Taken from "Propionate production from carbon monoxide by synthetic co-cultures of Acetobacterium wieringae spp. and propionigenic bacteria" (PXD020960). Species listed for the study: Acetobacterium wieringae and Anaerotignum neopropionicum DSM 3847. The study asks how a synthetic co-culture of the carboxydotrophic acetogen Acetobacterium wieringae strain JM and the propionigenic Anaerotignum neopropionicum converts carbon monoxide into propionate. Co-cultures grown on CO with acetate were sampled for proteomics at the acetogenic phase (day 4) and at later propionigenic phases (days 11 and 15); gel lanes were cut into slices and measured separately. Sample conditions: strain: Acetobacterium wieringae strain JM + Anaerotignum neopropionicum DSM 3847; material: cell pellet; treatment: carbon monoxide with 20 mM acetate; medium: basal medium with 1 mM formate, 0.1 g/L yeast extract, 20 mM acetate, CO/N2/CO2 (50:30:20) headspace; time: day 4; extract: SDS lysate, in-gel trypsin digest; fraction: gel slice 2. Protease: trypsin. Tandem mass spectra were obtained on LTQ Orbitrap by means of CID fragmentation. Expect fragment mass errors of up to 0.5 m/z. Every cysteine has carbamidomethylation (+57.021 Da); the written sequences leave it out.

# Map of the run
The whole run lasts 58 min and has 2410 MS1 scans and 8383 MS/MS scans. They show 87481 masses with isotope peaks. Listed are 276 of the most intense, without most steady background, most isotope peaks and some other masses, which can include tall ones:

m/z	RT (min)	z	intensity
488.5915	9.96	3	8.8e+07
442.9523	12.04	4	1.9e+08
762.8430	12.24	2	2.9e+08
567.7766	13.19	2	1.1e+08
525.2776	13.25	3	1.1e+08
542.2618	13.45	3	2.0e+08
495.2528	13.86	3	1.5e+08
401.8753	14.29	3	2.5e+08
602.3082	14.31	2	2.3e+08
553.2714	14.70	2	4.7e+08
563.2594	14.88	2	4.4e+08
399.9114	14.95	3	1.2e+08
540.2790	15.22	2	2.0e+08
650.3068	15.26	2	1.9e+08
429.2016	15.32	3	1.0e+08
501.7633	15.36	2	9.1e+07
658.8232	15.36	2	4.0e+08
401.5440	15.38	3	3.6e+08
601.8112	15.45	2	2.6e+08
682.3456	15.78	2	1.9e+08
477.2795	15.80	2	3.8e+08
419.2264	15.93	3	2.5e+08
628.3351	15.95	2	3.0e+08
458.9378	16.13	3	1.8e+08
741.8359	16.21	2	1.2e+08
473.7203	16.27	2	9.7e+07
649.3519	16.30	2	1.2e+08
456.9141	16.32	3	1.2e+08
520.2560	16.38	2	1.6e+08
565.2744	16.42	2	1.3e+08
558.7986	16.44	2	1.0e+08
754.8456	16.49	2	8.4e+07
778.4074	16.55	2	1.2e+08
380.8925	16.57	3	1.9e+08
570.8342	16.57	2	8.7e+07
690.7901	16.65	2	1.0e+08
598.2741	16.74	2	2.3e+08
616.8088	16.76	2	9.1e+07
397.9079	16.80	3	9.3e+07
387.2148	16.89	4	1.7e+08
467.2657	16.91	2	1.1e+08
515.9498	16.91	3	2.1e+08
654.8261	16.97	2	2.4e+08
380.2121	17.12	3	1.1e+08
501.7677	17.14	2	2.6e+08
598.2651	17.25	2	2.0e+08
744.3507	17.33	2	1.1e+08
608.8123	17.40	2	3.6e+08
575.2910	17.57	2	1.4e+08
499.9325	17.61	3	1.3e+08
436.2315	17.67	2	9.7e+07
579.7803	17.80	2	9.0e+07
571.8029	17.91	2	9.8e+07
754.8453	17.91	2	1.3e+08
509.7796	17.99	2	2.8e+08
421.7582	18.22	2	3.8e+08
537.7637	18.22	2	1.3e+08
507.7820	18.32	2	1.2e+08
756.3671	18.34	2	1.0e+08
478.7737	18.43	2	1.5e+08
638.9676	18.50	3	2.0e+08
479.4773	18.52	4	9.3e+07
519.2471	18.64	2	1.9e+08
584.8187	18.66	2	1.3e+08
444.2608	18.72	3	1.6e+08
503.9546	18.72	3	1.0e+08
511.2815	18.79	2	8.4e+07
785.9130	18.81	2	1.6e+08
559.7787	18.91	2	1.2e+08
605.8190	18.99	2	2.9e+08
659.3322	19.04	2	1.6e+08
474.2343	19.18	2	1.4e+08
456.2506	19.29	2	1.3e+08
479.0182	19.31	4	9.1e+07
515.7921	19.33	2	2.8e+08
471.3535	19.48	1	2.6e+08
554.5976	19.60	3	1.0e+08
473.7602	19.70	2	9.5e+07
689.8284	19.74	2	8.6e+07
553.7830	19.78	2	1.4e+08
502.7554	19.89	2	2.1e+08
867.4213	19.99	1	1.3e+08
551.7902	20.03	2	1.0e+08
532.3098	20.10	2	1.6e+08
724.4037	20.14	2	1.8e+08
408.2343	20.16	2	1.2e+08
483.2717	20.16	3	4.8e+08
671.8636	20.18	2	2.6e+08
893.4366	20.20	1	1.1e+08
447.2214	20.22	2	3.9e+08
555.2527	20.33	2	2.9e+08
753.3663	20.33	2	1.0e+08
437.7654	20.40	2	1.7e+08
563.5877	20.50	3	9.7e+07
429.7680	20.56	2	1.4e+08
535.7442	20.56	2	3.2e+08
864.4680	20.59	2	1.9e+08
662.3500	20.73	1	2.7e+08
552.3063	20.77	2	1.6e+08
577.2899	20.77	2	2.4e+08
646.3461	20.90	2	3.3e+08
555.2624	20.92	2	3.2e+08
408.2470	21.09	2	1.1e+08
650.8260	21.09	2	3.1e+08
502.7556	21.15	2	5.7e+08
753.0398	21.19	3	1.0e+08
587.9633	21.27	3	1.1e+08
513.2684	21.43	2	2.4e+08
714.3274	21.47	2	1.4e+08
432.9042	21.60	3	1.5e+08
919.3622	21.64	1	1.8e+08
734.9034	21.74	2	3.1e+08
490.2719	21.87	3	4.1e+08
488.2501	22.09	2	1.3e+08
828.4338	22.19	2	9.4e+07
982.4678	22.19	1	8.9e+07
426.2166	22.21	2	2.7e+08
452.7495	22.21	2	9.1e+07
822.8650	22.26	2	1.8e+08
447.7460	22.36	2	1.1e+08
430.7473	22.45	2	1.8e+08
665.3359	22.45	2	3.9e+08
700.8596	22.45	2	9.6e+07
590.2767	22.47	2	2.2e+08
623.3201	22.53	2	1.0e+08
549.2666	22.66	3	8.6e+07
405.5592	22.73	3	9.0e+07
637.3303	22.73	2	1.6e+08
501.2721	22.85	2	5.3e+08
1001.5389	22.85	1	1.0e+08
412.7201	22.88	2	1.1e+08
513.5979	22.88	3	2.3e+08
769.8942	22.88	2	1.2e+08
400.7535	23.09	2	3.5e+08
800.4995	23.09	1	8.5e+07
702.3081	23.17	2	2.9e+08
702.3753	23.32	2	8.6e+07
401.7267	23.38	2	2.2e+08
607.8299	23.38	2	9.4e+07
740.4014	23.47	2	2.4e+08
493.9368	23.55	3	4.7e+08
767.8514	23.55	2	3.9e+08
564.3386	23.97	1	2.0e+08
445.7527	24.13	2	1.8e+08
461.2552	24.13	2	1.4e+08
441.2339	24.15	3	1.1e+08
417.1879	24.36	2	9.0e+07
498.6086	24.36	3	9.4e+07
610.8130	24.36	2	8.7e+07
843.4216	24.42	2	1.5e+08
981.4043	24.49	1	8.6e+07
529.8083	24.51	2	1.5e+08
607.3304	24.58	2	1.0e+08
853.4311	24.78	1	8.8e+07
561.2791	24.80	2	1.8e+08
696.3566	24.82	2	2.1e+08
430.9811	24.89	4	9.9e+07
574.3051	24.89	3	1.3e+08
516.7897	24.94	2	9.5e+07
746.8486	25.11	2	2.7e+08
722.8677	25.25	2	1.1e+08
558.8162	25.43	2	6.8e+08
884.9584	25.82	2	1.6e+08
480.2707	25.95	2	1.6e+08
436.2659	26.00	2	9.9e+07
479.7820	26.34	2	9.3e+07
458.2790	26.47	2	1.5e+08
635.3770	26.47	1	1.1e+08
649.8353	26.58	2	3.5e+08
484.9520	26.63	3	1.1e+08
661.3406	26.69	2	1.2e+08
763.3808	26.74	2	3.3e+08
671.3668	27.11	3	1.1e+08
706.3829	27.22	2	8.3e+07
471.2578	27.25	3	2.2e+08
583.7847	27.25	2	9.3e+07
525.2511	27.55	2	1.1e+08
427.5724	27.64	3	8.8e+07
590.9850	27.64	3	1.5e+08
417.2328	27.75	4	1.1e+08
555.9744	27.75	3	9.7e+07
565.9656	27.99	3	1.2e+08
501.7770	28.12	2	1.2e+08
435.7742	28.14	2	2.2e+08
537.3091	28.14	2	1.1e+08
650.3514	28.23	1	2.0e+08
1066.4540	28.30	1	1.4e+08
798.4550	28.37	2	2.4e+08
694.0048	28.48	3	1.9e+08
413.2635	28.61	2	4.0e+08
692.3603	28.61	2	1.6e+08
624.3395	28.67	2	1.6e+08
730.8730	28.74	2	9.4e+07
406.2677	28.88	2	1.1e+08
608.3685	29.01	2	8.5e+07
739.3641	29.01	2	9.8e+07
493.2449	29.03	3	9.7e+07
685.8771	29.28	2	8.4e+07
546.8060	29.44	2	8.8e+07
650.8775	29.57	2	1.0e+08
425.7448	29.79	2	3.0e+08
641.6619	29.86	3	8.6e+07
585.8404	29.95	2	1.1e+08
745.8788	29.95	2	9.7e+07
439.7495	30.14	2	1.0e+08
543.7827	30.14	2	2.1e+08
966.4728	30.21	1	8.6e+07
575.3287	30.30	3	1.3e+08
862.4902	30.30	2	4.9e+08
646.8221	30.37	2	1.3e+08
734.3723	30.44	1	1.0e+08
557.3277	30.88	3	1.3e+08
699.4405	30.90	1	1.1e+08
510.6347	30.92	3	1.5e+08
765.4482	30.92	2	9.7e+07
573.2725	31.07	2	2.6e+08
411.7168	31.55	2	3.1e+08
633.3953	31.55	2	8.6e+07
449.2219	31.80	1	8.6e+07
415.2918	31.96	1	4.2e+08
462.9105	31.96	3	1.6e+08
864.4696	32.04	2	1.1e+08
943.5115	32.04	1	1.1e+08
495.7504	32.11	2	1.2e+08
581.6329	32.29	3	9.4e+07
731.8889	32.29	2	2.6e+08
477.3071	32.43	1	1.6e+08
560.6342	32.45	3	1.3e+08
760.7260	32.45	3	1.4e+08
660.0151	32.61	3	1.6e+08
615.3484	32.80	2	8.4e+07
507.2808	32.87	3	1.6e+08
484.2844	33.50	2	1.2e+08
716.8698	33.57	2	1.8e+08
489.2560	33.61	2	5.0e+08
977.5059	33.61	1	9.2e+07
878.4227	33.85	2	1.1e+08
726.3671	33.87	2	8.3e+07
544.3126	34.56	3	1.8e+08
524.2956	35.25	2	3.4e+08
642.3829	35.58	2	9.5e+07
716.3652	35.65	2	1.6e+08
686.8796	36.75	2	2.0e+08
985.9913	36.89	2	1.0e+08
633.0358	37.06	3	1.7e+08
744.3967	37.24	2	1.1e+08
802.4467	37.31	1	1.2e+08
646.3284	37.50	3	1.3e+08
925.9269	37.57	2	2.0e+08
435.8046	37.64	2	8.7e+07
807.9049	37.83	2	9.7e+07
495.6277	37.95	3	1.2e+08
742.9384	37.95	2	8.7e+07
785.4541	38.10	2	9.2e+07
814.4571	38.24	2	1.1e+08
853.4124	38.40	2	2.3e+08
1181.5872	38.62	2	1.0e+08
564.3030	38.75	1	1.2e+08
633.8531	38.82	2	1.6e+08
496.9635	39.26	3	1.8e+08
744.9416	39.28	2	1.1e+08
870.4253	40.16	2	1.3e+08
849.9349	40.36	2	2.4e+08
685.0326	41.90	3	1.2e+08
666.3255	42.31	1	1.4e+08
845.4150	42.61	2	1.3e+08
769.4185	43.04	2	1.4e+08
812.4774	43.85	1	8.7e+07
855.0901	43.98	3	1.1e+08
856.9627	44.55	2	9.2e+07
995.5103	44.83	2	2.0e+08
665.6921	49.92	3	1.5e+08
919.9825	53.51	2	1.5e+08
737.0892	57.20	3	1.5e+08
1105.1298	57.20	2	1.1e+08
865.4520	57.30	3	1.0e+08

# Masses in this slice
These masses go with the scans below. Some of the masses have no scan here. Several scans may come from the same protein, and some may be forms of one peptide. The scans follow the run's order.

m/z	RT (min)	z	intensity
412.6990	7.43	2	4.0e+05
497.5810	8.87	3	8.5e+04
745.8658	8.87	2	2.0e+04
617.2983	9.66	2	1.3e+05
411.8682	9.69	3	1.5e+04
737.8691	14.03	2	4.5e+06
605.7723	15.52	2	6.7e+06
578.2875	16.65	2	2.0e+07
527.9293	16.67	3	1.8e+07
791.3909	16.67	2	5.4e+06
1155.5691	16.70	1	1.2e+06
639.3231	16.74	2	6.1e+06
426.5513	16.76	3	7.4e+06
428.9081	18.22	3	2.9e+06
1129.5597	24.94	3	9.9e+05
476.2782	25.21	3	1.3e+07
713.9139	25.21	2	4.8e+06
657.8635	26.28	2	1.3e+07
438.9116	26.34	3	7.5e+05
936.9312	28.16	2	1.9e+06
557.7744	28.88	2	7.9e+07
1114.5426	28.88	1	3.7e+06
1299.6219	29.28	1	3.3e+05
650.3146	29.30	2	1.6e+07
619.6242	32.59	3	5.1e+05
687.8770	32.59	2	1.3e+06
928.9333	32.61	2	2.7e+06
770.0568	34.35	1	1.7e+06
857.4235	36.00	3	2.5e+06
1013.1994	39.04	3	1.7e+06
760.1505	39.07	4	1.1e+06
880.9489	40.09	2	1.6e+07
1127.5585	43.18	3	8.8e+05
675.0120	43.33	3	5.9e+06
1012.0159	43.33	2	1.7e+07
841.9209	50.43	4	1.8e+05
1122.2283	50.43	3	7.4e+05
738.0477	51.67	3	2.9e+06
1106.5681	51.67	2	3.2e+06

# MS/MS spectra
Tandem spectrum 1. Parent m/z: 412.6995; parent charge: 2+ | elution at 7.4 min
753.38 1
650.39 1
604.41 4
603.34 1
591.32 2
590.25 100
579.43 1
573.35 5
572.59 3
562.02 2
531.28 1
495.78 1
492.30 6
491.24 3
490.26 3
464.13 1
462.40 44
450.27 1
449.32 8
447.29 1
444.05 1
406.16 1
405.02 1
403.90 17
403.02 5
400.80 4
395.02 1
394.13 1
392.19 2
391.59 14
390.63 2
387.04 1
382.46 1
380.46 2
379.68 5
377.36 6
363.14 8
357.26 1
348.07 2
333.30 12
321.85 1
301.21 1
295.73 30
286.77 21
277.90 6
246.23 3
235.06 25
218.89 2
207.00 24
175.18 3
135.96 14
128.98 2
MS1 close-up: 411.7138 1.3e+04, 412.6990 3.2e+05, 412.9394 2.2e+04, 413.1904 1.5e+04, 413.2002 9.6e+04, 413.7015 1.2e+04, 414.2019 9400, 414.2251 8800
ID: AYQESAR [99%]
Interpreted peaks: 175.18 (y1), 246.23 (y2), 333.30 (y3), 462.40 (y4), 590.25 (y5), 295.73 (y5²⁺), 377.36 (y6²⁺), 235.06 (b2), 363.14 (b3), 492.30 (b4), 573.35 (y5-NH3), 286.77 (y5-H2O²⁺), 207.00 (a2), 403.90 (precursor-H2O²⁺), 135.96 (imm(Y)), 591.32 (y5 13C)

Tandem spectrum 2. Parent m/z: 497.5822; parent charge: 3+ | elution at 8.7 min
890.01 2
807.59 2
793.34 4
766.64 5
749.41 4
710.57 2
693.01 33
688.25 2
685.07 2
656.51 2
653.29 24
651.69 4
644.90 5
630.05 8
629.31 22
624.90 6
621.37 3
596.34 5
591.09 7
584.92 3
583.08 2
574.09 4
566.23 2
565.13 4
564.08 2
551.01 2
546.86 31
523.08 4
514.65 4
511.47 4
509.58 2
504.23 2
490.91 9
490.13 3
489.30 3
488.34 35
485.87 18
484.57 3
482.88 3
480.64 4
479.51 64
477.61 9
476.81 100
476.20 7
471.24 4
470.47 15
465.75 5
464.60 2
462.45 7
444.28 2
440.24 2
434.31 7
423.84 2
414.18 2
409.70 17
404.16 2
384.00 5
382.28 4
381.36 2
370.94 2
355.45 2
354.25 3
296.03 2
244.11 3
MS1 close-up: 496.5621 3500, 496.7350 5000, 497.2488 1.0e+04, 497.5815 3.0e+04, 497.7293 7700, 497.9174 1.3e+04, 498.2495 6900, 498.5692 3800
ID: ANGGVAGM[+15.9949]EAVNKEK [99%]
Interpreted peaks: 404.16 (y3), 409.70 (y7²⁺), 546.86 (y10²⁺), 653.29 (y13²⁺), 470.47 (b6)

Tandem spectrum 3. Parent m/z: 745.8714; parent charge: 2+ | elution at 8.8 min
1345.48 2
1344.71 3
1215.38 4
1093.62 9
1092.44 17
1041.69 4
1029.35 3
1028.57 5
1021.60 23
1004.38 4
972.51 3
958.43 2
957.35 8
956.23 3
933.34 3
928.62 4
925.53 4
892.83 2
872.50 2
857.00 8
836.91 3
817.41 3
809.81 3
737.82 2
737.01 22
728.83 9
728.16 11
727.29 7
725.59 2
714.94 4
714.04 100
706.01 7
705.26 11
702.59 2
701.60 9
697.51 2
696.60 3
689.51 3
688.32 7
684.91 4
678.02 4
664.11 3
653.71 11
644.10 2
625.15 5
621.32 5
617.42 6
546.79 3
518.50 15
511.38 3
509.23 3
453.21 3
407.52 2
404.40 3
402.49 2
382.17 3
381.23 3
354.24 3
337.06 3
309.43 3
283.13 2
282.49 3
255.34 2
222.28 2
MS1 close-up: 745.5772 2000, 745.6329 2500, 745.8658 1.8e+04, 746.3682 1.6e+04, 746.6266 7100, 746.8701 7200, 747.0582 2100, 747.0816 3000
ID: ANGGVAGM[+15.9949]EAVNKEK [99%]
Interpreted peaks: 404.40 (y3), 518.50 (y4), 617.42 (y5), 688.32 (y6), 817.41 (y7), 1021.60 (y9), 511.38 (y9²⁺), 1092.44 (y10), 653.71 (y13²⁺), 1344.71 (b14), 701.60 (y14-H2O²⁺), 283.13 (b4-NH3), 381.23 (b5-H2O), 453.21 (b6-NH3), 509.23 (b7-H2O), 737.01 (precursor-H2O²⁺), 689.51 (y6 13C), 1093.62 (y10 13C)

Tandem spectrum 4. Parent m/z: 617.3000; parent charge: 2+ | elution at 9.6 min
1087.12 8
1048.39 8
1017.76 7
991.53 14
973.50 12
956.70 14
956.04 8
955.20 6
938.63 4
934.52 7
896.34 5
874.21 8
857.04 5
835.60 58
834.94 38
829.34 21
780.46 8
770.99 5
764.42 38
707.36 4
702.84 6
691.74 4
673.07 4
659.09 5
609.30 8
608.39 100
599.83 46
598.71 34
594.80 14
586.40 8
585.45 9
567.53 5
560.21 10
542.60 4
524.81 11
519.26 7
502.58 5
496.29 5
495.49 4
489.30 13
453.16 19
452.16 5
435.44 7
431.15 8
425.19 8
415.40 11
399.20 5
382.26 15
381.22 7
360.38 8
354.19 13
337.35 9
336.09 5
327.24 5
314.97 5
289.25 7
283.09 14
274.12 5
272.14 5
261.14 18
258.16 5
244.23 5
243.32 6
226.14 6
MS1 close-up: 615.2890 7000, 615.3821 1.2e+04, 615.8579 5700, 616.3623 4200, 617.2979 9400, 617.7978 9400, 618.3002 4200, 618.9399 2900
Compared with scan 3, this peptide measures about 257.14 Da lighter. Shifted by that mass: scan 3's y4 to 261.14 (y2 here), y5 to 360.38 (y3 here), y6 to 431.15 (y4 here), y7 to 560.21 (y5 here), y9 to 764.42 (y7 here).
ID: ANGGVAGM[+15.9949]EAVNK [99%]
Interpreted peaks: 261.14 (y2), 360.38 (y3), 431.15 (y4), 560.21 (y5), 707.36 (y6), 354.19 (y6²⁺), 764.42 (y7), 835.60 (y8), 934.52 (y9), 991.53 (y10), 496.29 (y10²⁺), 1048.39 (y11), 524.81 (y11²⁺), 399.20 (b5), 973.50 (b11), 226.14 (b3-NH3), 283.09 (b4-NH3), 381.22 (b5-H2O), 382.26 (b5-NH3), 452.16 (b6-H2O), 453.16 (b6-NH3), 272.14 (a4), 608.39 (precursor-H2O²⁺)

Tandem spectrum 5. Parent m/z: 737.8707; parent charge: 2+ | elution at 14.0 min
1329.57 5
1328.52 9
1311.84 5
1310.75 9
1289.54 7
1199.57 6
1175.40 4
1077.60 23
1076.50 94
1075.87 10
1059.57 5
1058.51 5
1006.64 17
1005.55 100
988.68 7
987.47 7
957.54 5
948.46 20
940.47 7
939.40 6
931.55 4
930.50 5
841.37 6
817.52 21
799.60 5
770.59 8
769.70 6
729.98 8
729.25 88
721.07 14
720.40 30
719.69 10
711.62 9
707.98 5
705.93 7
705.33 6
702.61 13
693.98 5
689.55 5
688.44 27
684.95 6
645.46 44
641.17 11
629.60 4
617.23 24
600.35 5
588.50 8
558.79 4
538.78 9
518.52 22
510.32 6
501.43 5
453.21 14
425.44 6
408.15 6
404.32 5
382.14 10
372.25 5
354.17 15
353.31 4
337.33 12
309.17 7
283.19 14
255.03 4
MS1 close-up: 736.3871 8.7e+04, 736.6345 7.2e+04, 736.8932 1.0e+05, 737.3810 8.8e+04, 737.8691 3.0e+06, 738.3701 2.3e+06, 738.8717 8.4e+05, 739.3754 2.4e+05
Relative to scan 2, the neutral mass is about 16.00 Da lighter. Shared peaks include scan 2's y3. Shifted by that mass, divided by the ion's charge: that scan's y10²⁺ to 538.78, y13²⁺ to 645.46.
ID: ANGGVAGMEAVNKEK [99%]
Interpreted peaks: 404.32 (y3), 518.52 (y4), 617.23 (y5), 688.44 (y6), 817.52 (y7), 948.46 (y8), 1005.55 (y9), 1076.50 (y10), 538.78 (y10²⁺), 588.50 (y11²⁺), 1289.54 (y13), 645.46 (y13²⁺), 702.61 (y14²⁺), 957.54 (b11), 1199.57 (b13), 1328.52 (b14), 930.50 (y8-H2O), 987.47 (y9-H2O), 1058.51 (y10-H2O), 1059.57 (y10-NH3), 283.19 (b4-NH3), 382.14 (b5-NH3), 453.21 (b6-NH3), 510.32 (b7-NH3), 641.17 (b8-NH3), 841.37 (b10-NH3), 939.40 (b11-H2O), 940.47 (b11-NH3), 1310.75 (b14-H2O), 729.25 (precursor-H2O²⁺), 689.55 (y6 13C), 1006.64 (y9 13C), 1077.60 (y10 13C), 1311.84 (b14-H2O 13C), 1329.57 (b14 13C)

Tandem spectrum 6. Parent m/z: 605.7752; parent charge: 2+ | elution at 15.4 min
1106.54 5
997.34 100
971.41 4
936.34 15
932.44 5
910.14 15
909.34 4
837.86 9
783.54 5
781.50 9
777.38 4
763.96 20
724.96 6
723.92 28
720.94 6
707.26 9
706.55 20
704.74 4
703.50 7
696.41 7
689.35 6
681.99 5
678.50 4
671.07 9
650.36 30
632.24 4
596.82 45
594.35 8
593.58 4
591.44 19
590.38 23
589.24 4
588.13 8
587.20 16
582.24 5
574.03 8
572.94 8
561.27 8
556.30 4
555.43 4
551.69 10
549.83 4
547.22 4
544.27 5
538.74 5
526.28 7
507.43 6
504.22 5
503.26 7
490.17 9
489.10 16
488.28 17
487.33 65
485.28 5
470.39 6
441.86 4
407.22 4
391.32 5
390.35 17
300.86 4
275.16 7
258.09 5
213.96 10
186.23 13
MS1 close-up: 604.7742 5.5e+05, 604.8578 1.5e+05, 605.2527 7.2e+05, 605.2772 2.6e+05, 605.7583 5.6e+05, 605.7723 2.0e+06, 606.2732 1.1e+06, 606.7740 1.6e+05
ID: NVSEMYPDQK [99%]
Interpreted peaks: 275.16 (y2), 390.35 (y3), 487.33 (y4), 650.36 (y5), 781.50 (y6), 910.14 (y7), 997.34 (y8), 213.96 (b2), 561.27 (b5), 936.34 (b8), 258.09 (y2-NH3), 632.24 (y5-H2O), 544.27 (b5-NH3), 707.26 (b6-NH3), 186.23 (a2), 596.82 (precursor-H2O²⁺), 488.28 (y4 13C)

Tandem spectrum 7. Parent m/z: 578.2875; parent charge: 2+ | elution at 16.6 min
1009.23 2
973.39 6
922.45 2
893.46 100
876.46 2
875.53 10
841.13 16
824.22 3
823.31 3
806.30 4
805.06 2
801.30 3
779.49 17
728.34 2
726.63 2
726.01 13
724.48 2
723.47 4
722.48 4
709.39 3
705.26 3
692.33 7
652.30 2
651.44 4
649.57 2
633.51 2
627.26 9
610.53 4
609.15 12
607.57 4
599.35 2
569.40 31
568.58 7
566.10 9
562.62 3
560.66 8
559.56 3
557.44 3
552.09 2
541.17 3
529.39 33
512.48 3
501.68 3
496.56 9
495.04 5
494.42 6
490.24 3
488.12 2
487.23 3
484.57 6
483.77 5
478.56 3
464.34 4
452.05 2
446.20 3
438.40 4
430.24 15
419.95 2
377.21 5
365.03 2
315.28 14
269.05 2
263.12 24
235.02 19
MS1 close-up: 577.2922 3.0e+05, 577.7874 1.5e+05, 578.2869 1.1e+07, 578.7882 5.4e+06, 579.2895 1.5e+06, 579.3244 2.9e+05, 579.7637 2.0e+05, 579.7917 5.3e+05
ID: YVNSYVDPAK [99%]
Interpreted peaks: 315.28 (y3), 430.24 (y4), 529.39 (y5), 692.33 (y6), 779.49 (y7), 893.46 (y8), 263.12 (b2), 377.21 (b3), 464.34 (b4), 627.26 (b5), 875.53 (y8-H2O), 446.20 (b4-H2O), 609.15 (b5-H2O), 709.39 (b6-NH3), 823.31 (b7-H2O), 235.02 (a2), 569.40 (precursor-H2O²⁺)

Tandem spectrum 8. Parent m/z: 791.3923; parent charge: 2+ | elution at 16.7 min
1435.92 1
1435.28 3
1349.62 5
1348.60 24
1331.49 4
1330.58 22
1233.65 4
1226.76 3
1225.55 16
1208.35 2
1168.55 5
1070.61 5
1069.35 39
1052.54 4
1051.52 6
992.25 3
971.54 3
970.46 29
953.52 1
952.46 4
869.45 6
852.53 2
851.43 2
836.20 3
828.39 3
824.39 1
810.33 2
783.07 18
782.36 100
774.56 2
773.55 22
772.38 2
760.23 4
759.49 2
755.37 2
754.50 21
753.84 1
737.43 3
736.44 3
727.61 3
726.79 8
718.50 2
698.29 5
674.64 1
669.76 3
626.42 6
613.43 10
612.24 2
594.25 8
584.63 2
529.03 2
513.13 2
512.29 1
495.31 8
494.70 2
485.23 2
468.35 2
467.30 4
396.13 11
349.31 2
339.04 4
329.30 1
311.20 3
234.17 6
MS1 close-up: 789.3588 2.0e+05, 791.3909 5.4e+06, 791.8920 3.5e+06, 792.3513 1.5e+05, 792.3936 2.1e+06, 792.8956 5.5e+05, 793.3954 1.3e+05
ID: EGGIGVVTDKNYDSK [99%]
Interpreted peaks: 234.17 (y2), 512.29 (y4), 626.42 (y5), 754.50 (y6), 869.45 (y7), 970.46 (y8), 1069.35 (y9), 1168.55 (y10), 1225.55 (y11), 613.43 (y11²⁺), 698.29 (y13²⁺), 513.13 (b6), 828.39 (b9), 1070.61 (b11), 1233.65 (b12), 1348.60 (b13), 736.44 (y6-H2O), 737.43 (y6-NH3), 851.43 (y7-H2O), 952.46 (y8-H2O), 1051.52 (y9-H2O), 339.04 (b4-H2O), 396.13 (b5-H2O), 495.31 (b6-H2O), 594.25 (b7-H2O), 1330.58 (b13-H2O), 782.36 (precursor-H2O²⁺), 755.37 (y6 13C), 971.54 (y8 13C), 1349.62 (b13 13C)

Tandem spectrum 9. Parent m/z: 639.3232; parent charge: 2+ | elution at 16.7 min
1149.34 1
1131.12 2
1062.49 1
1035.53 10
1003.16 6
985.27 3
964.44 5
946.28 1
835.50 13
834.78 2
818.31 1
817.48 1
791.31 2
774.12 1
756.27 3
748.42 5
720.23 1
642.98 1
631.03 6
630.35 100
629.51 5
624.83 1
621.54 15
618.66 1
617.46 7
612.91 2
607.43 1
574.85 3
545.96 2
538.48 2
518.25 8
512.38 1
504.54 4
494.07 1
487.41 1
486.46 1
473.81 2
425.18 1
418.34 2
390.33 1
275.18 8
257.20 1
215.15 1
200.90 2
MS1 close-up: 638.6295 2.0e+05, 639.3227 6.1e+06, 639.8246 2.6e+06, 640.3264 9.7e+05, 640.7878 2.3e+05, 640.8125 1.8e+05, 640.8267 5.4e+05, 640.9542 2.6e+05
ID: ELAESMINDKK [99%]
Interpreted peaks: 275.18 (y2), 617.46 (y5), 748.42 (y6), 835.50 (y7), 964.44 (y8), 1035.53 (y9), 518.25 (y9²⁺), 574.85 (y10²⁺), 756.27 (b7-H2O), 630.35 (precursor-H2O²⁺), 618.66 (y5 13C)

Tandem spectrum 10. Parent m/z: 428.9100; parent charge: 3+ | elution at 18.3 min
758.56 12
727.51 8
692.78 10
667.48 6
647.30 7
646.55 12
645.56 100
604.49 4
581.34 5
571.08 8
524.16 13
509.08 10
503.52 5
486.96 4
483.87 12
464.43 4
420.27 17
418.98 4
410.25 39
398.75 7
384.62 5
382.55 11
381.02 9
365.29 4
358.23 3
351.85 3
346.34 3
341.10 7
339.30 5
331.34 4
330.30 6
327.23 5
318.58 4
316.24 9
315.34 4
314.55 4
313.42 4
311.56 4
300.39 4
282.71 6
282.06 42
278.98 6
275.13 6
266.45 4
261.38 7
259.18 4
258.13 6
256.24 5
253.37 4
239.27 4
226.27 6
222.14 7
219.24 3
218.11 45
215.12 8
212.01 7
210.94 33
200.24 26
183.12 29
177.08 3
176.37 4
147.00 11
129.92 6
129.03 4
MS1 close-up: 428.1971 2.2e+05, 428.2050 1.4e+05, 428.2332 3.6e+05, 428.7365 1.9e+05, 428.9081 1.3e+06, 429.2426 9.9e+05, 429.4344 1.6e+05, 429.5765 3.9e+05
ID: unknown

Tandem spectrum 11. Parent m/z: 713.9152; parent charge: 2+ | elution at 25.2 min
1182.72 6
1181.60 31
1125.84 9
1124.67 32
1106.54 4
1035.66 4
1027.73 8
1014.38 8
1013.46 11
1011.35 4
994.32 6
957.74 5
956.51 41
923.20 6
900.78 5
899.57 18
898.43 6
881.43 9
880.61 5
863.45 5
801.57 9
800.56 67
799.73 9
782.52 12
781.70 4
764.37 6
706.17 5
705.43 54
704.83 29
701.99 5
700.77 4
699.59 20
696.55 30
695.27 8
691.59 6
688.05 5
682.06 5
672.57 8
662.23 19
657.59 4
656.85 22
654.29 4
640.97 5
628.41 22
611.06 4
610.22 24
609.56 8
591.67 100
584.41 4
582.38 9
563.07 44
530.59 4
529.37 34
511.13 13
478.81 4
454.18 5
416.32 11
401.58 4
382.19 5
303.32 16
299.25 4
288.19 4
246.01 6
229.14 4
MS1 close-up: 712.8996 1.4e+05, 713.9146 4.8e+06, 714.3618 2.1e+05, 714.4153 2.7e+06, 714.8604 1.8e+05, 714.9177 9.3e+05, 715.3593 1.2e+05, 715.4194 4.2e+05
ID: NMGPAGVTAVIIRK [99%]
Interpreted peaks: 303.32 (y2), 416.32 (y3), 529.37 (y4), 628.41 (y5), 699.59 (y6), 800.56 (y7), 899.57 (y8), 956.51 (y9), 478.81 (y9²⁺), 1027.73 (y10), 563.07 (y11²⁺), 1181.60 (y12), 591.67 (y12²⁺), 656.85 (y13²⁺), 246.01 (b2), 898.43 (b10), 1011.35 (b11), 582.38 (y12-H2O²⁺), 229.14 (b2-NH3), 382.19 (b4-H2O), 454.18 (b5-NH3), 511.13 (b6-NH3), 610.22 (b7-NH3), 881.43 (b10-NH3), 782.52 (y7-H2O or b9-NH3), 1124.67 (y11 or b12), 704.83 (precursor-H2O²⁺), 611.06 (b7-NH3 13C), 700.77 (y6 13C), 801.57 (y7 13C), 1182.72 (y12 13C)

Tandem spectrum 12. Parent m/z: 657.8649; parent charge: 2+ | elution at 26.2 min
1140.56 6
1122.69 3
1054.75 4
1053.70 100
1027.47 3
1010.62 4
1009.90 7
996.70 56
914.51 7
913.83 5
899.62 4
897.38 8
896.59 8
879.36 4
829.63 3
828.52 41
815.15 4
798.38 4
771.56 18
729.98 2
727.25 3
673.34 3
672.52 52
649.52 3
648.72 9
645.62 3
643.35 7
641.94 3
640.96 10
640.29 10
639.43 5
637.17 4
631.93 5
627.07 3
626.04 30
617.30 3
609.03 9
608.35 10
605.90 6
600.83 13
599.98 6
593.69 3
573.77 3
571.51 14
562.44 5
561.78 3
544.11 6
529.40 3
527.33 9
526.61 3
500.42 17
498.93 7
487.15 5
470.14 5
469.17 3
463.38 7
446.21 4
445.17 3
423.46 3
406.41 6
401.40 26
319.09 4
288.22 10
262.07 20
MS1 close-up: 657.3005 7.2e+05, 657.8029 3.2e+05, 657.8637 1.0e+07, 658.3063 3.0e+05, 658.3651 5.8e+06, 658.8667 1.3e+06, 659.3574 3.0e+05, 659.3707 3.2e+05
ID: NM[+15.9949]GPAGVTAVIIR [99%]
Interpreted peaks: 288.22 (y2), 401.40 (y3), 500.42 (y4), 571.51 (y5), 672.52 (y6), 771.56 (y7), 828.52 (y8), 899.62 (y9), 996.70 (y10), 498.93 (y10²⁺), 1053.70 (y11), 600.83 (y12²⁺), 262.07 (b2), 319.09 (b3), 643.35 (b7), 914.51 (b10), 469.17 (b5-H2O), 470.14 (b5-NH3), 798.38 (b9-NH3), 896.59 (b10-H2O), 1010.62 (b11-NH3), 1122.69 (b12-H2O), 527.33 (b6-NH3 or y11²⁺), 648.72 (precursor-H2O²⁺), 673.34 (y6 13C), 829.63 (y8 13C), 1054.75 (y11 13C)

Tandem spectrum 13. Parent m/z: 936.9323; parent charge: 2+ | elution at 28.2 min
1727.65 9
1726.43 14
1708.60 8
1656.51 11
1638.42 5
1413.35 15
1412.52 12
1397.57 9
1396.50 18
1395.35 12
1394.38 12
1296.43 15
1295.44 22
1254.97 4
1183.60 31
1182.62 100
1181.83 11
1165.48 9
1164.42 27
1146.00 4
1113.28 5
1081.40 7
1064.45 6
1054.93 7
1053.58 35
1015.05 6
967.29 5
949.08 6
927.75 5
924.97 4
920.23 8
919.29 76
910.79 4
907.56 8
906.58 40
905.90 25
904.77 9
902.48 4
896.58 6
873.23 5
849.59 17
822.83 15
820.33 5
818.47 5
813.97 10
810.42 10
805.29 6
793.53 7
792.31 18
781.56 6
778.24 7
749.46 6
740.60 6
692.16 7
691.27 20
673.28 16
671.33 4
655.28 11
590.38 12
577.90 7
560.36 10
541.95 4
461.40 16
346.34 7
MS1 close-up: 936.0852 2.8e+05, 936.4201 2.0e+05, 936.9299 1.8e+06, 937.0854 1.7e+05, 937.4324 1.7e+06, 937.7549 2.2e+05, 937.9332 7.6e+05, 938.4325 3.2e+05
ID: IDFTTIEM[+15.9949]GGTTEDQAK [99%]
Interpreted peaks: 346.34 (y3), 461.40 (y4), 590.38 (y5), 792.31 (y7), 849.59 (y8), 906.58 (y9), 1053.58 (y10), 1295.44 (y12), 1396.50 (y13), 749.46 (y14²⁺), 822.83 (y15²⁺), 820.33 (b7), 967.29 (b8), 1081.40 (b10), 1412.52 (b13), 813.97 (y15-H2O²⁺), 560.36 (b5-H2O), 1064.45 (b10-NH3), 1708.60 (b16-H2O), 673.28 (b6-H2O or y6-H2O), 691.27 (y6 or b6), 1164.42 (b11-H2O or y11-H2O), 1182.62 (y11 or b11), 907.56 (y9 13C), 1296.43 (y12 13C), 1397.57 (y13 13C)

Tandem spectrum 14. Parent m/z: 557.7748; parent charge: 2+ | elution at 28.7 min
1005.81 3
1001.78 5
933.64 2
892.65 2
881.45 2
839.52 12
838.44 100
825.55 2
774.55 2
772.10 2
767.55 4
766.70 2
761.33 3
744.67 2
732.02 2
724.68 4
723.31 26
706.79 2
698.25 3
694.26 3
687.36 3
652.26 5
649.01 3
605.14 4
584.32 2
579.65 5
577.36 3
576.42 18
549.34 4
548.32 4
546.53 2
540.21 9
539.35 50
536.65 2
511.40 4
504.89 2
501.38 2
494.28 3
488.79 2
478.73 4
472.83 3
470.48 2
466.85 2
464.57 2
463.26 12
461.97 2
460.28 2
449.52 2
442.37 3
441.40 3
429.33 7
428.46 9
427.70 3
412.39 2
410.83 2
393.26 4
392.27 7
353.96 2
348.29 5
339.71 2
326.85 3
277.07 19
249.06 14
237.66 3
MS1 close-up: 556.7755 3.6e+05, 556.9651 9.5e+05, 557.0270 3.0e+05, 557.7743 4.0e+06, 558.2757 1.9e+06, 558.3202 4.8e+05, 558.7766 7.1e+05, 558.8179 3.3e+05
ID: LYDFIDNSK [99%]
Interpreted peaks: 348.29 (y3), 463.26 (y4), 576.42 (y5), 723.31 (y6), 838.44 (y7), 501.38 (y8²⁺), 277.07 (b2), 392.27 (b3), 539.35 (b4), 767.55 (b6), 881.45 (b7), 540.21 (b4 13C), 577.36 (y5 13C), 839.52 (y7 13C)

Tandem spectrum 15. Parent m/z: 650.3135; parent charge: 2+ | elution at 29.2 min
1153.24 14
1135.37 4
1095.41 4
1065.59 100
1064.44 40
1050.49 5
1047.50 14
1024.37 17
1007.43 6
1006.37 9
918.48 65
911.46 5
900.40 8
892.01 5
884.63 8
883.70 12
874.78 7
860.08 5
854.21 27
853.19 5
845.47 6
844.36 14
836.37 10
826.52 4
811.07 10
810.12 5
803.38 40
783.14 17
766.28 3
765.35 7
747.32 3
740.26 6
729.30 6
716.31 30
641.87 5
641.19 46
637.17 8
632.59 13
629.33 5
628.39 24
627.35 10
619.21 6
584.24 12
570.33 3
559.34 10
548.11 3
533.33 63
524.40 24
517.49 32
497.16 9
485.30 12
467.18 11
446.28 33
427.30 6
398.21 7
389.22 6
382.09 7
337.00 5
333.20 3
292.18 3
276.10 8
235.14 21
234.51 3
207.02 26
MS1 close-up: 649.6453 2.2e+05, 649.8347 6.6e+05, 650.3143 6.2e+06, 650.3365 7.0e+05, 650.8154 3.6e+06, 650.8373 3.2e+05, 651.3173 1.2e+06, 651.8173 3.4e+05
ID: SFFDSAQAGLEK [99%]
Interpreted peaks: 276.10 (y2), 389.22 (y3), 446.28 (y4), 517.49 (y5), 716.31 (y7), 803.38 (y8), 918.48 (y9), 1065.59 (y10), 533.33 (y10²⁺), 235.14 (b2), 382.09 (b3), 497.16 (b4), 584.24 (b5), 783.14 (b7), 854.21 (b8), 911.46 (b9), 1024.37 (b10), 628.39 (y6-NH3), 900.40 (y9-H2O), 1047.50 (y10-H2O), 524.40 (y10-H2O²⁺), 637.17 (b6-H2O), 765.35 (b7-H2O), 836.37 (b8-H2O), 1006.37 (b10-H2O), 1135.37 (b11-H2O), 207.02 (a2), 627.35 (y6-H2O or a6), 641.19 (precursor-H2O²⁺), 629.33 (y6-NH3 13C)

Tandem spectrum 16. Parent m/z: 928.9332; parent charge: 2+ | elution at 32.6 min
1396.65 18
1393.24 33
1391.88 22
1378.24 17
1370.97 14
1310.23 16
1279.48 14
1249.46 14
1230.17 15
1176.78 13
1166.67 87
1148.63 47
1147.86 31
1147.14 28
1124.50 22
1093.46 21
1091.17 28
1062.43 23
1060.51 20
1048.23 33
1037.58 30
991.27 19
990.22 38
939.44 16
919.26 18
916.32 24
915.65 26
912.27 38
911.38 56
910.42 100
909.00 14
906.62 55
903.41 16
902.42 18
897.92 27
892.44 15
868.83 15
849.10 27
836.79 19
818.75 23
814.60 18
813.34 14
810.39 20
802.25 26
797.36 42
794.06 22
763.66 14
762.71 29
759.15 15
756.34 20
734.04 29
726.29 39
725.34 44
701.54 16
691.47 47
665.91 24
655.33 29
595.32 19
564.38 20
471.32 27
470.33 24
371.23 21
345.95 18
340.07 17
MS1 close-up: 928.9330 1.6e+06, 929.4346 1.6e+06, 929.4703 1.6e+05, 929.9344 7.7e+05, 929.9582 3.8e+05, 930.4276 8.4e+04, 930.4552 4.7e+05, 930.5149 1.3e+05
Compared with scan 13, this peptide measures about 16.00 Da lighter. Recurring here: scan 13's y9. Shifted by that mass: that scan's b13 to 1396.65, y10 to 1037.58.
ID: IDFTTIEMGGTTEDQAK [99%]
Interpreted peaks: 906.62 (y9), 1037.58 (y10), 1396.65 (b13), 1148.63 (b11-H2O), 691.47 (y6 or b6), 1166.67 (y11 or b11)

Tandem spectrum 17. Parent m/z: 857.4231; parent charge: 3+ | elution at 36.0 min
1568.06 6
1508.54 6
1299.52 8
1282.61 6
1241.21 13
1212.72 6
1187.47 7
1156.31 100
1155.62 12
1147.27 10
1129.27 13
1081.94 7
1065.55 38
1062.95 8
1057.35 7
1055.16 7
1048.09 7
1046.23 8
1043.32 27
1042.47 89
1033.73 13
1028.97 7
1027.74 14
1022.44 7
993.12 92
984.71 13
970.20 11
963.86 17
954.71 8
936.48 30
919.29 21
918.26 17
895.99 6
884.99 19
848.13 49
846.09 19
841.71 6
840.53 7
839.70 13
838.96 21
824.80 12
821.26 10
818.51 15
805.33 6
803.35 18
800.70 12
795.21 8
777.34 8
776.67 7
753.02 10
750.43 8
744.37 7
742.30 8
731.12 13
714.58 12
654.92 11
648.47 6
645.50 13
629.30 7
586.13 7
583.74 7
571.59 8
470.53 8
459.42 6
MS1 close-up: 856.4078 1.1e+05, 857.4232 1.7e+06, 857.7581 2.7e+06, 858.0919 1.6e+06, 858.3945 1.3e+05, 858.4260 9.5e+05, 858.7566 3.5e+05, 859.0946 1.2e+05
Against scan 15, this peptide measures about 1270.64 Da heavier. Recurring here: scan 15's y8, y9 and y10.
ID: VCNLVNGTLGDKSFFDSAQAGLEK [99%]
Interpreted peaks: 645.50 (y6), 803.35 (y8), 918.26 (y9), 1065.55 (y10), 1299.52 (y12), 714.58 (y13²⁺), 800.70 (y15²⁺), 993.12 (y19²⁺), 1042.47 (y20²⁺), 1156.31 (y22²⁺), 824.80 (y23³⁺), 586.13 (b5), 963.86 (b18²⁺), 1027.74 (b19²⁺), 1062.95 (b20²⁺), 1282.61 (y12-NH3), 848.13 (y16-H2O²⁺), 1033.73 (y20-H2O²⁺), 1147.27 (y22-H2O²⁺), 744.37 (b14-H2O²⁺)

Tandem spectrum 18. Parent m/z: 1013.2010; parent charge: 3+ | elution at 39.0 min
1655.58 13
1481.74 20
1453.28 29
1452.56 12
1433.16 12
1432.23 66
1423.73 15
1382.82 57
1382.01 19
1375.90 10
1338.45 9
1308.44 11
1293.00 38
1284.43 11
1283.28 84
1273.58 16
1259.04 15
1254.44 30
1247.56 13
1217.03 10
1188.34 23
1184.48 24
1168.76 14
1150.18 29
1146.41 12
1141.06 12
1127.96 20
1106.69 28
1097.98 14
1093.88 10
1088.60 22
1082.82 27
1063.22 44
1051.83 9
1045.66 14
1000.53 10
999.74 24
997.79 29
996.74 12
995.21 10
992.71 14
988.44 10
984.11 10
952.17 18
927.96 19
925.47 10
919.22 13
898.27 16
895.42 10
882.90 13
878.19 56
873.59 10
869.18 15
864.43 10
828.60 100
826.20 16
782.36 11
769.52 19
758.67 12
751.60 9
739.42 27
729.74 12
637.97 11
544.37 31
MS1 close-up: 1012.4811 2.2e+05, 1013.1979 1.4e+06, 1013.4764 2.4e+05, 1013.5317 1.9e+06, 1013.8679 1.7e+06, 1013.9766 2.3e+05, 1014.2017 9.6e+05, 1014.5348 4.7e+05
ID: VAAAIEAISSGDVVVPTAIGNQTDDVQQLR [90%]
Interpreted peaks: 544.37 (y4), 873.59 (y7), 1273.58 (y11), 828.60 (y15²⁺), 878.19 (y16²⁺), 927.96 (y17²⁺), 1063.22 (y20²⁺), 1106.69 (y21²⁺), 1150.18 (y22²⁺), 739.42 (b8), 1184.48 (b13), 1382.82 (b15), 882.90 (b19²⁺), 1247.56 (b26²⁺), 1375.90 (b28²⁺), 1432.23 (b29²⁺), 895.42 (b10-H2O), 1141.06 (b24²⁺ or y22-H2O²⁺)

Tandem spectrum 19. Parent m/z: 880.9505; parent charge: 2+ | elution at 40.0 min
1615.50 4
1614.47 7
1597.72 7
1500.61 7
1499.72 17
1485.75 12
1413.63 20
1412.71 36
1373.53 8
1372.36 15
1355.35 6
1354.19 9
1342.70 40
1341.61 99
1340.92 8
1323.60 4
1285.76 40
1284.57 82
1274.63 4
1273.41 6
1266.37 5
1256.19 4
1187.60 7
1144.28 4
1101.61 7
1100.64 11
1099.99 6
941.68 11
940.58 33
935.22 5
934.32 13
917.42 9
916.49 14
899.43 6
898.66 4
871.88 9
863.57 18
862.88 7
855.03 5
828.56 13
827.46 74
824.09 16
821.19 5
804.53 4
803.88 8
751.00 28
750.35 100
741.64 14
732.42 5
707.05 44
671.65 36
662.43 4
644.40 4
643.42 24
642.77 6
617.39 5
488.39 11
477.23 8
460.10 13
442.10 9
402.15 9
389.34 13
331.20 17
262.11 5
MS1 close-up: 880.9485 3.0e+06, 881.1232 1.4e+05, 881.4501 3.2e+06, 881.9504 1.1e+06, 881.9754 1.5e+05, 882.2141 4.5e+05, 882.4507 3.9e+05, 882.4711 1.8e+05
ID: NFSAGPSCLPLEVLEK [99%]
Interpreted peaks: 389.34 (y3), 488.39 (y4), 617.39 (y5), 827.46 (y7), 940.58 (y8), 1100.64 (y9), 1187.60 (y10), 1284.57 (y11), 642.77 (y11²⁺), 1341.61 (y12), 671.65 (y12²⁺), 1412.71 (y13), 707.05 (y13²⁺), 1499.72 (y14), 750.35 (y14²⁺), 824.09 (y15²⁺), 262.11 (b2), 477.23 (b5), 821.19 (b8), 934.32 (b9), 1273.41 (b12), 1485.75 (b14), 1323.60 (y12-H2O), 662.43 (y12-H2O²⁺), 331.20 (b3-H2O), 402.15 (b4-H2O), 460.10 (b5-NH3), 916.49 (b9-H2O), 1597.72 (b15-NH3), 871.88 (precursor-H2O²⁺), 828.56 (y7 13C), 917.42 (b9-H2O 13C), 935.22 (b9 13C), 941.68 (y8 13C), 1101.61 (y9 13C), 1285.76 (y11 13C), 1342.70 (y12 13C), 1413.63 (y13 13C), 1500.61 (y14 13C)

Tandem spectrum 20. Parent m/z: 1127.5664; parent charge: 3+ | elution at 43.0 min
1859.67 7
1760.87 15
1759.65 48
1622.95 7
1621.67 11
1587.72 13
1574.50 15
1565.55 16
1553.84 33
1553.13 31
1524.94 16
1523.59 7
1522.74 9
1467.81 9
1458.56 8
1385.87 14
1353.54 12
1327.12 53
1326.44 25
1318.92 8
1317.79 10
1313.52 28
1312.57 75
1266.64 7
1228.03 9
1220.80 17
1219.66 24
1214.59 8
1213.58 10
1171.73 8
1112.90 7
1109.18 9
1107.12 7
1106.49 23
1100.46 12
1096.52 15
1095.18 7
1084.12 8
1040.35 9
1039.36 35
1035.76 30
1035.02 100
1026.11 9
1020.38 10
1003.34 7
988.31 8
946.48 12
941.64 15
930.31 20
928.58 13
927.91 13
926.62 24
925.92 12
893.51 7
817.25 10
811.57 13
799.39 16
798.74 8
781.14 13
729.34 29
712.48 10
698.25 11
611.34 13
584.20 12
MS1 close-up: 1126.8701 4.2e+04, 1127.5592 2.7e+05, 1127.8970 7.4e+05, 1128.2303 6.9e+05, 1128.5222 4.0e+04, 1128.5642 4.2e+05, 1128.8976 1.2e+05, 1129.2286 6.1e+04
ID: FKPENIPDTGNVPLVGDM[+15.9949]SSNILSEVYDVSK [90%]
Interpreted peaks: 611.34 (y5), 926.62 (y8), 1039.36 (y9), 1266.64 (y11), 1353.54 (y12), 1587.72 (y14), 1759.65 (y16), 930.31 (y17²⁺), 1035.02 (y19²⁺), 1326.44 (y25²⁺), 1553.13 (y29²⁺), 729.34 (b6), 1213.58 (b11), 1312.57 (b12), 1522.74 (b14), 1621.67 (b15), 811.57 (b15²⁺), 1171.73 (b22²⁺), 1228.03 (b23²⁺), 1385.87 (b26²⁺), 1524.94 (b28²⁺), 1574.50 (b29²⁺), 1026.11 (y19-H2O²⁺), 1317.79 (y25-H2O²⁺), 1040.35 (y9 13C), 1214.59 (b11 13C), 1313.52 (b12 13C), 1523.59 (b14 13C)

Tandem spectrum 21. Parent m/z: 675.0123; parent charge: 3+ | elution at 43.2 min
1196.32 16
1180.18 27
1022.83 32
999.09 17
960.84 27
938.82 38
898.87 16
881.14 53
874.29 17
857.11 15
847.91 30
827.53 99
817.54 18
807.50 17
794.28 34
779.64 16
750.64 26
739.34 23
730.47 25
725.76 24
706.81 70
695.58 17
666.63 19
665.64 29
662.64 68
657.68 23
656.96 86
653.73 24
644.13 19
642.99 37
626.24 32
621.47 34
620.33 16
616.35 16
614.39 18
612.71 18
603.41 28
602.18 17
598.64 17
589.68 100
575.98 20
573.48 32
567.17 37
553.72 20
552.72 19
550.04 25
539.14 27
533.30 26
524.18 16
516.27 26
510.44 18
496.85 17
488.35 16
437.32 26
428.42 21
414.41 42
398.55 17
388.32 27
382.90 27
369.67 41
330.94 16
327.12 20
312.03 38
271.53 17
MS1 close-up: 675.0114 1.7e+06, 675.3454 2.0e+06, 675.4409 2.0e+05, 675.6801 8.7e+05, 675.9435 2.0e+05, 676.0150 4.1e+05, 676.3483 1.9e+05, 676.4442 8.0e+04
Compared with scan 19, this peptide measures about 262.13 Da heavier. Shared peaks include that scan's y4, y7, y11²⁺, y13²⁺ and y14²⁺. Moved by the same mass: scan 19's b2 to 524.18 (b4 here), b5 to 739.34 (b7 here).
ID: VYNFSAGPSCLPLEVLEK [90%]
Interpreted peaks: 488.35 (y4), 730.47 (y6), 827.53 (y7), 414.41 (y7²⁺), 642.99 (y11²⁺), 706.81 (y13²⁺), 750.64 (y14²⁺), 881.14 (y16²⁺), 524.18 (b4), 739.34 (b7), 598.64 (b11²⁺), 938.82 (b17²⁺), 533.30 (b10-H2O²⁺), 589.68 (b11-H2O²⁺)

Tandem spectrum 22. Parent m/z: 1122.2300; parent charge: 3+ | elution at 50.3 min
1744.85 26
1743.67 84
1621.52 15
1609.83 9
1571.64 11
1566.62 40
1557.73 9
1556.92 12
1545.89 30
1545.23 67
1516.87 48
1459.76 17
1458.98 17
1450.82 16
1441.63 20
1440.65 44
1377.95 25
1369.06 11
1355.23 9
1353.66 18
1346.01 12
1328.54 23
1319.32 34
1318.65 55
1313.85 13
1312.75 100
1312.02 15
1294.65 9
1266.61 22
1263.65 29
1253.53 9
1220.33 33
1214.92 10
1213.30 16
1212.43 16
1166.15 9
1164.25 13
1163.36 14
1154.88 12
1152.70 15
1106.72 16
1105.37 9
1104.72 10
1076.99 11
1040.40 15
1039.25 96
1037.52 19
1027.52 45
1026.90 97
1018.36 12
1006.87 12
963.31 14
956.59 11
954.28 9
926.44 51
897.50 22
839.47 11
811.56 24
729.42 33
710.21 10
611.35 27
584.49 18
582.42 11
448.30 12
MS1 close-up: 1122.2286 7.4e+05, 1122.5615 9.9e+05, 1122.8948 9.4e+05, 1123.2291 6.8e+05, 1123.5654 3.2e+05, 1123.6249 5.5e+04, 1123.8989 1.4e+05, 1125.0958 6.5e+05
Against scan 20, this peptide measures about 16.01 Da lighter. Recurring here: that scan's b6, b12, b15²⁺, y5, y8, y9, y11 and y12. Moved by the same mass, divided by the ion's charge: scan 20's b22²⁺ to 1163.36, b23²⁺ to 1220.33, b26²⁺ to 1377.95, b28²⁺ to 1516.87, b29²⁺ to 1566.62.
ID: FKPENIPDTGNVPLVGDMSSNILSEVYDVSK [99%]
Interpreted peaks: 448.30 (y4), 611.35 (y5), 710.21 (y6), 839.47 (y7), 926.44 (y8), 1039.25 (y9), 1152.70 (y10), 1266.61 (y11), 1353.66 (y12), 1440.65 (y13), 1571.64 (y14), 1743.67 (y16), 1026.90 (y19²⁺), 1076.99 (y20²⁺), 1212.43 (y23²⁺), 1318.65 (y25²⁺), 1545.23 (y29²⁺), 729.42 (b6), 1312.75 (b12), 811.56 (b15²⁺), 897.50 (b17²⁺), 963.31 (b18²⁺), 1006.87 (b19²⁺), 1163.36 (b22²⁺), 1220.33 (b23²⁺), 1263.65 (b24²⁺), 1328.54 (b25²⁺), 1377.95 (b26²⁺), 1516.87 (b28²⁺), 1566.62 (b29²⁺), 1294.65 (b12-H2O), 1040.40 (y9 13C), 1313.85 (b12 13C), 1441.63 (y13 13C), 1744.85 (y16 13C)

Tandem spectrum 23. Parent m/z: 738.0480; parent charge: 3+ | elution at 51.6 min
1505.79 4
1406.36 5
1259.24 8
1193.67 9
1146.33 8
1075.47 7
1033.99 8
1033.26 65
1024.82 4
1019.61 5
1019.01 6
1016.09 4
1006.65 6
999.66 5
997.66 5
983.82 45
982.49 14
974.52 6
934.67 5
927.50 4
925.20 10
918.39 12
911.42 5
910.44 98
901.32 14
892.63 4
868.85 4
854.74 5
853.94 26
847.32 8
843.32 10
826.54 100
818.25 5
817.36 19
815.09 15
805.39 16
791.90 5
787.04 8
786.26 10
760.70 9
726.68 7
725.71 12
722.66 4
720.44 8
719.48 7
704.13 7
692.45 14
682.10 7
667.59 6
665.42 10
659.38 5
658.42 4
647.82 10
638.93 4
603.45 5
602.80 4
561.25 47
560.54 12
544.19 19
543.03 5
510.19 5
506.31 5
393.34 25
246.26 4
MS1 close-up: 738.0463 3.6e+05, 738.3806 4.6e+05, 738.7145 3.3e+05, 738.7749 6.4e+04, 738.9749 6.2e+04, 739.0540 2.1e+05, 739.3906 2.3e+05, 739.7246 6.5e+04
ID: SLM[+15.9949]NVPFITGSDELDALFVK [99%]
Interpreted peaks: 246.26 (y2), 393.34 (y3), 506.31 (y4), 692.45 (y6), 934.67 (y8), 1193.67 (y11), 647.82 (y12²⁺), 826.54 (y15²⁺), 1006.65 (y18²⁺), 561.25 (b5), 658.42 (b6), 918.39 (b8), 1019.61 (b9), 760.70 (b14²⁺), 853.94 (b16²⁺), 910.44 (b17²⁺), 983.82 (b18²⁺), 1033.26 (b19²⁺), 638.93 (y12-H2O²⁺), 817.36 (y15-H2O²⁺), 997.66 (y18-H2O²⁺), 544.19 (b5-NH3), 805.39 (y7 or b7), 901.32 (b8-NH3 or b17-H2O²⁺)

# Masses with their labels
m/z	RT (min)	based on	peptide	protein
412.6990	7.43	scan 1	AYQESAR	serC
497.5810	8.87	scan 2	ANGGVAGM[+15.9949]EAVNKEK	serC
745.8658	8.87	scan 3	ANGGVAGM[+15.9949]EAVNKEK	serC
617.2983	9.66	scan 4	ANGGVAGM[+15.9949]EAVNK	serC
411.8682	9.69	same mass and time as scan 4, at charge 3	ANGGVAGM[+15.9949]EAVNK	serC
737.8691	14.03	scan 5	ANGGVAGMEAVNKEK	serC
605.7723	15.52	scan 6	NVSEMYPDQK	Membrane lipoprotein TpN38(B) (A0A136WFR7)
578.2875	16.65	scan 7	YVNSYVDPAK	Membrane lipoprotein TpN38(B) (A0A136WFR7)
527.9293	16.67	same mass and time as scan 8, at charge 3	EGGIGVVTDKNYDSK	Membrane lipoprotein TpN38(B) (A0A136WFR7)
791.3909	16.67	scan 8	EGGIGVVTDKNYDSK	Membrane lipoprotein TpN38(B) (A0A136WFR7)
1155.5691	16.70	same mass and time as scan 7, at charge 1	YVNSYVDPAK	Membrane lipoprotein TpN38(B) (A0A136WFR7)
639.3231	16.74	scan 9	ELAESMINDKK	Membrane lipoprotein TpN38(B) (A0A136WFR7)
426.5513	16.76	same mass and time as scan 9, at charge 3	ELAESMINDKK	Membrane lipoprotein TpN38(B) (A0A136WFR7)
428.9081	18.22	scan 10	unassigned	-
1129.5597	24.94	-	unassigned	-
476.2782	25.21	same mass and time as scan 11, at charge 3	NMGPAGVTAVIIRK	serC
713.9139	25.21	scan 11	NMGPAGVTAVIIRK	serC
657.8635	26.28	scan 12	NM[+15.9949]GPAGVTAVIIR	serC
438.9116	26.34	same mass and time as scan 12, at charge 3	NM[+15.9949]GPAGVTAVIIR	serC
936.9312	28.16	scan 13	IDFTTIEM[+15.9949]GGTTEDQAK	Membrane lipoprotein TpN38(B) (A0A136WFR7)
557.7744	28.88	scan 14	LYDFIDNSK	serC
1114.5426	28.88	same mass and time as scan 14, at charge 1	LYDFIDNSK	serC
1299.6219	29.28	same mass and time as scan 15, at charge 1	SFFDSAQAGLEK	Membrane lipoprotein TpN38(B) (A0A136WFR7)
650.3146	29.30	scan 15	SFFDSAQAGLEK	Membrane lipoprotein TpN38(B) (A0A136WFR7)
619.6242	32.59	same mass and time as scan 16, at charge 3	IDFTTIEMGGTTEDQAK	Membrane lipoprotein TpN38(B) (A0A136WFR7)
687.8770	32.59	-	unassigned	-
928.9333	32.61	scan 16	IDFTTIEMGGTTEDQAK	Membrane lipoprotein TpN38(B) (A0A136WFR7)
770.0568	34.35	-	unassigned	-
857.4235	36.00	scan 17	VCNLVNGTLGDKSFFDSAQAGLEK	Membrane lipoprotein TpN38(B) (A0A136WFR7)
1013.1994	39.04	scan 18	VAAAIEAISSGDVVVPTAIGNQTDDVQQLR	Membrane lipoprotein TpN38(B) (A0A136WFR7)
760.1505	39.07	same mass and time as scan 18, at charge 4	VAAAIEAISSGDVVVPTAIGNQTDDVQQLR	Membrane lipoprotein TpN38(B) (A0A136WFR7)
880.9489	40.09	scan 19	NFSAGPSCLPLEVLEK	serC
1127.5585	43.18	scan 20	FKPENIPDTGNVPLVGDM[+15.9949]SSNILSEVYDVSK	serC
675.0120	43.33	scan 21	VYNFSAGPSCLPLEVLEK	serC
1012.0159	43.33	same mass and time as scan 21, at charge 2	VYNFSAGPSCLPLEVLEK	serC
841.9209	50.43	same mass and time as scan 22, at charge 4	FKPENIPDTGNVPLVGDMSSNILSEVYDVSK	serC
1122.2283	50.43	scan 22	FKPENIPDTGNVPLVGDMSSNILSEVYDVSK	serC
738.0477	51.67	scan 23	SLM[+15.9949]NVPFITGSDELDALFVK	serC
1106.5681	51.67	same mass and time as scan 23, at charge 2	SLM[+15.9949]NVPFITGSDELDALFVK	serC

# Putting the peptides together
- Scans 1, 2, 3, 4, 5, 11, 12, 14, 19, 20, 21, 22 and 23: 10 peptides of Phosphoserine aminotransferase (serC, A0A5D0WNC9). These scans cover residues 4-21, 106-112, 158-188, 199-212, 258-272, 276-284 and 296-315 of its 362 residues.
- Scans 6, 7, 8, 9, 13, 15, 16, 17 and 18: 8 peptides of Membrane lipoprotein TpN38(B) (CLNEO_12610, A0A136WFR7, Anaerotignum neopropionicum). These scans cover residues 45-68, 75-91, 121-130, 215-224, 227-237, 319-333 and 342-371 of its 376 residues.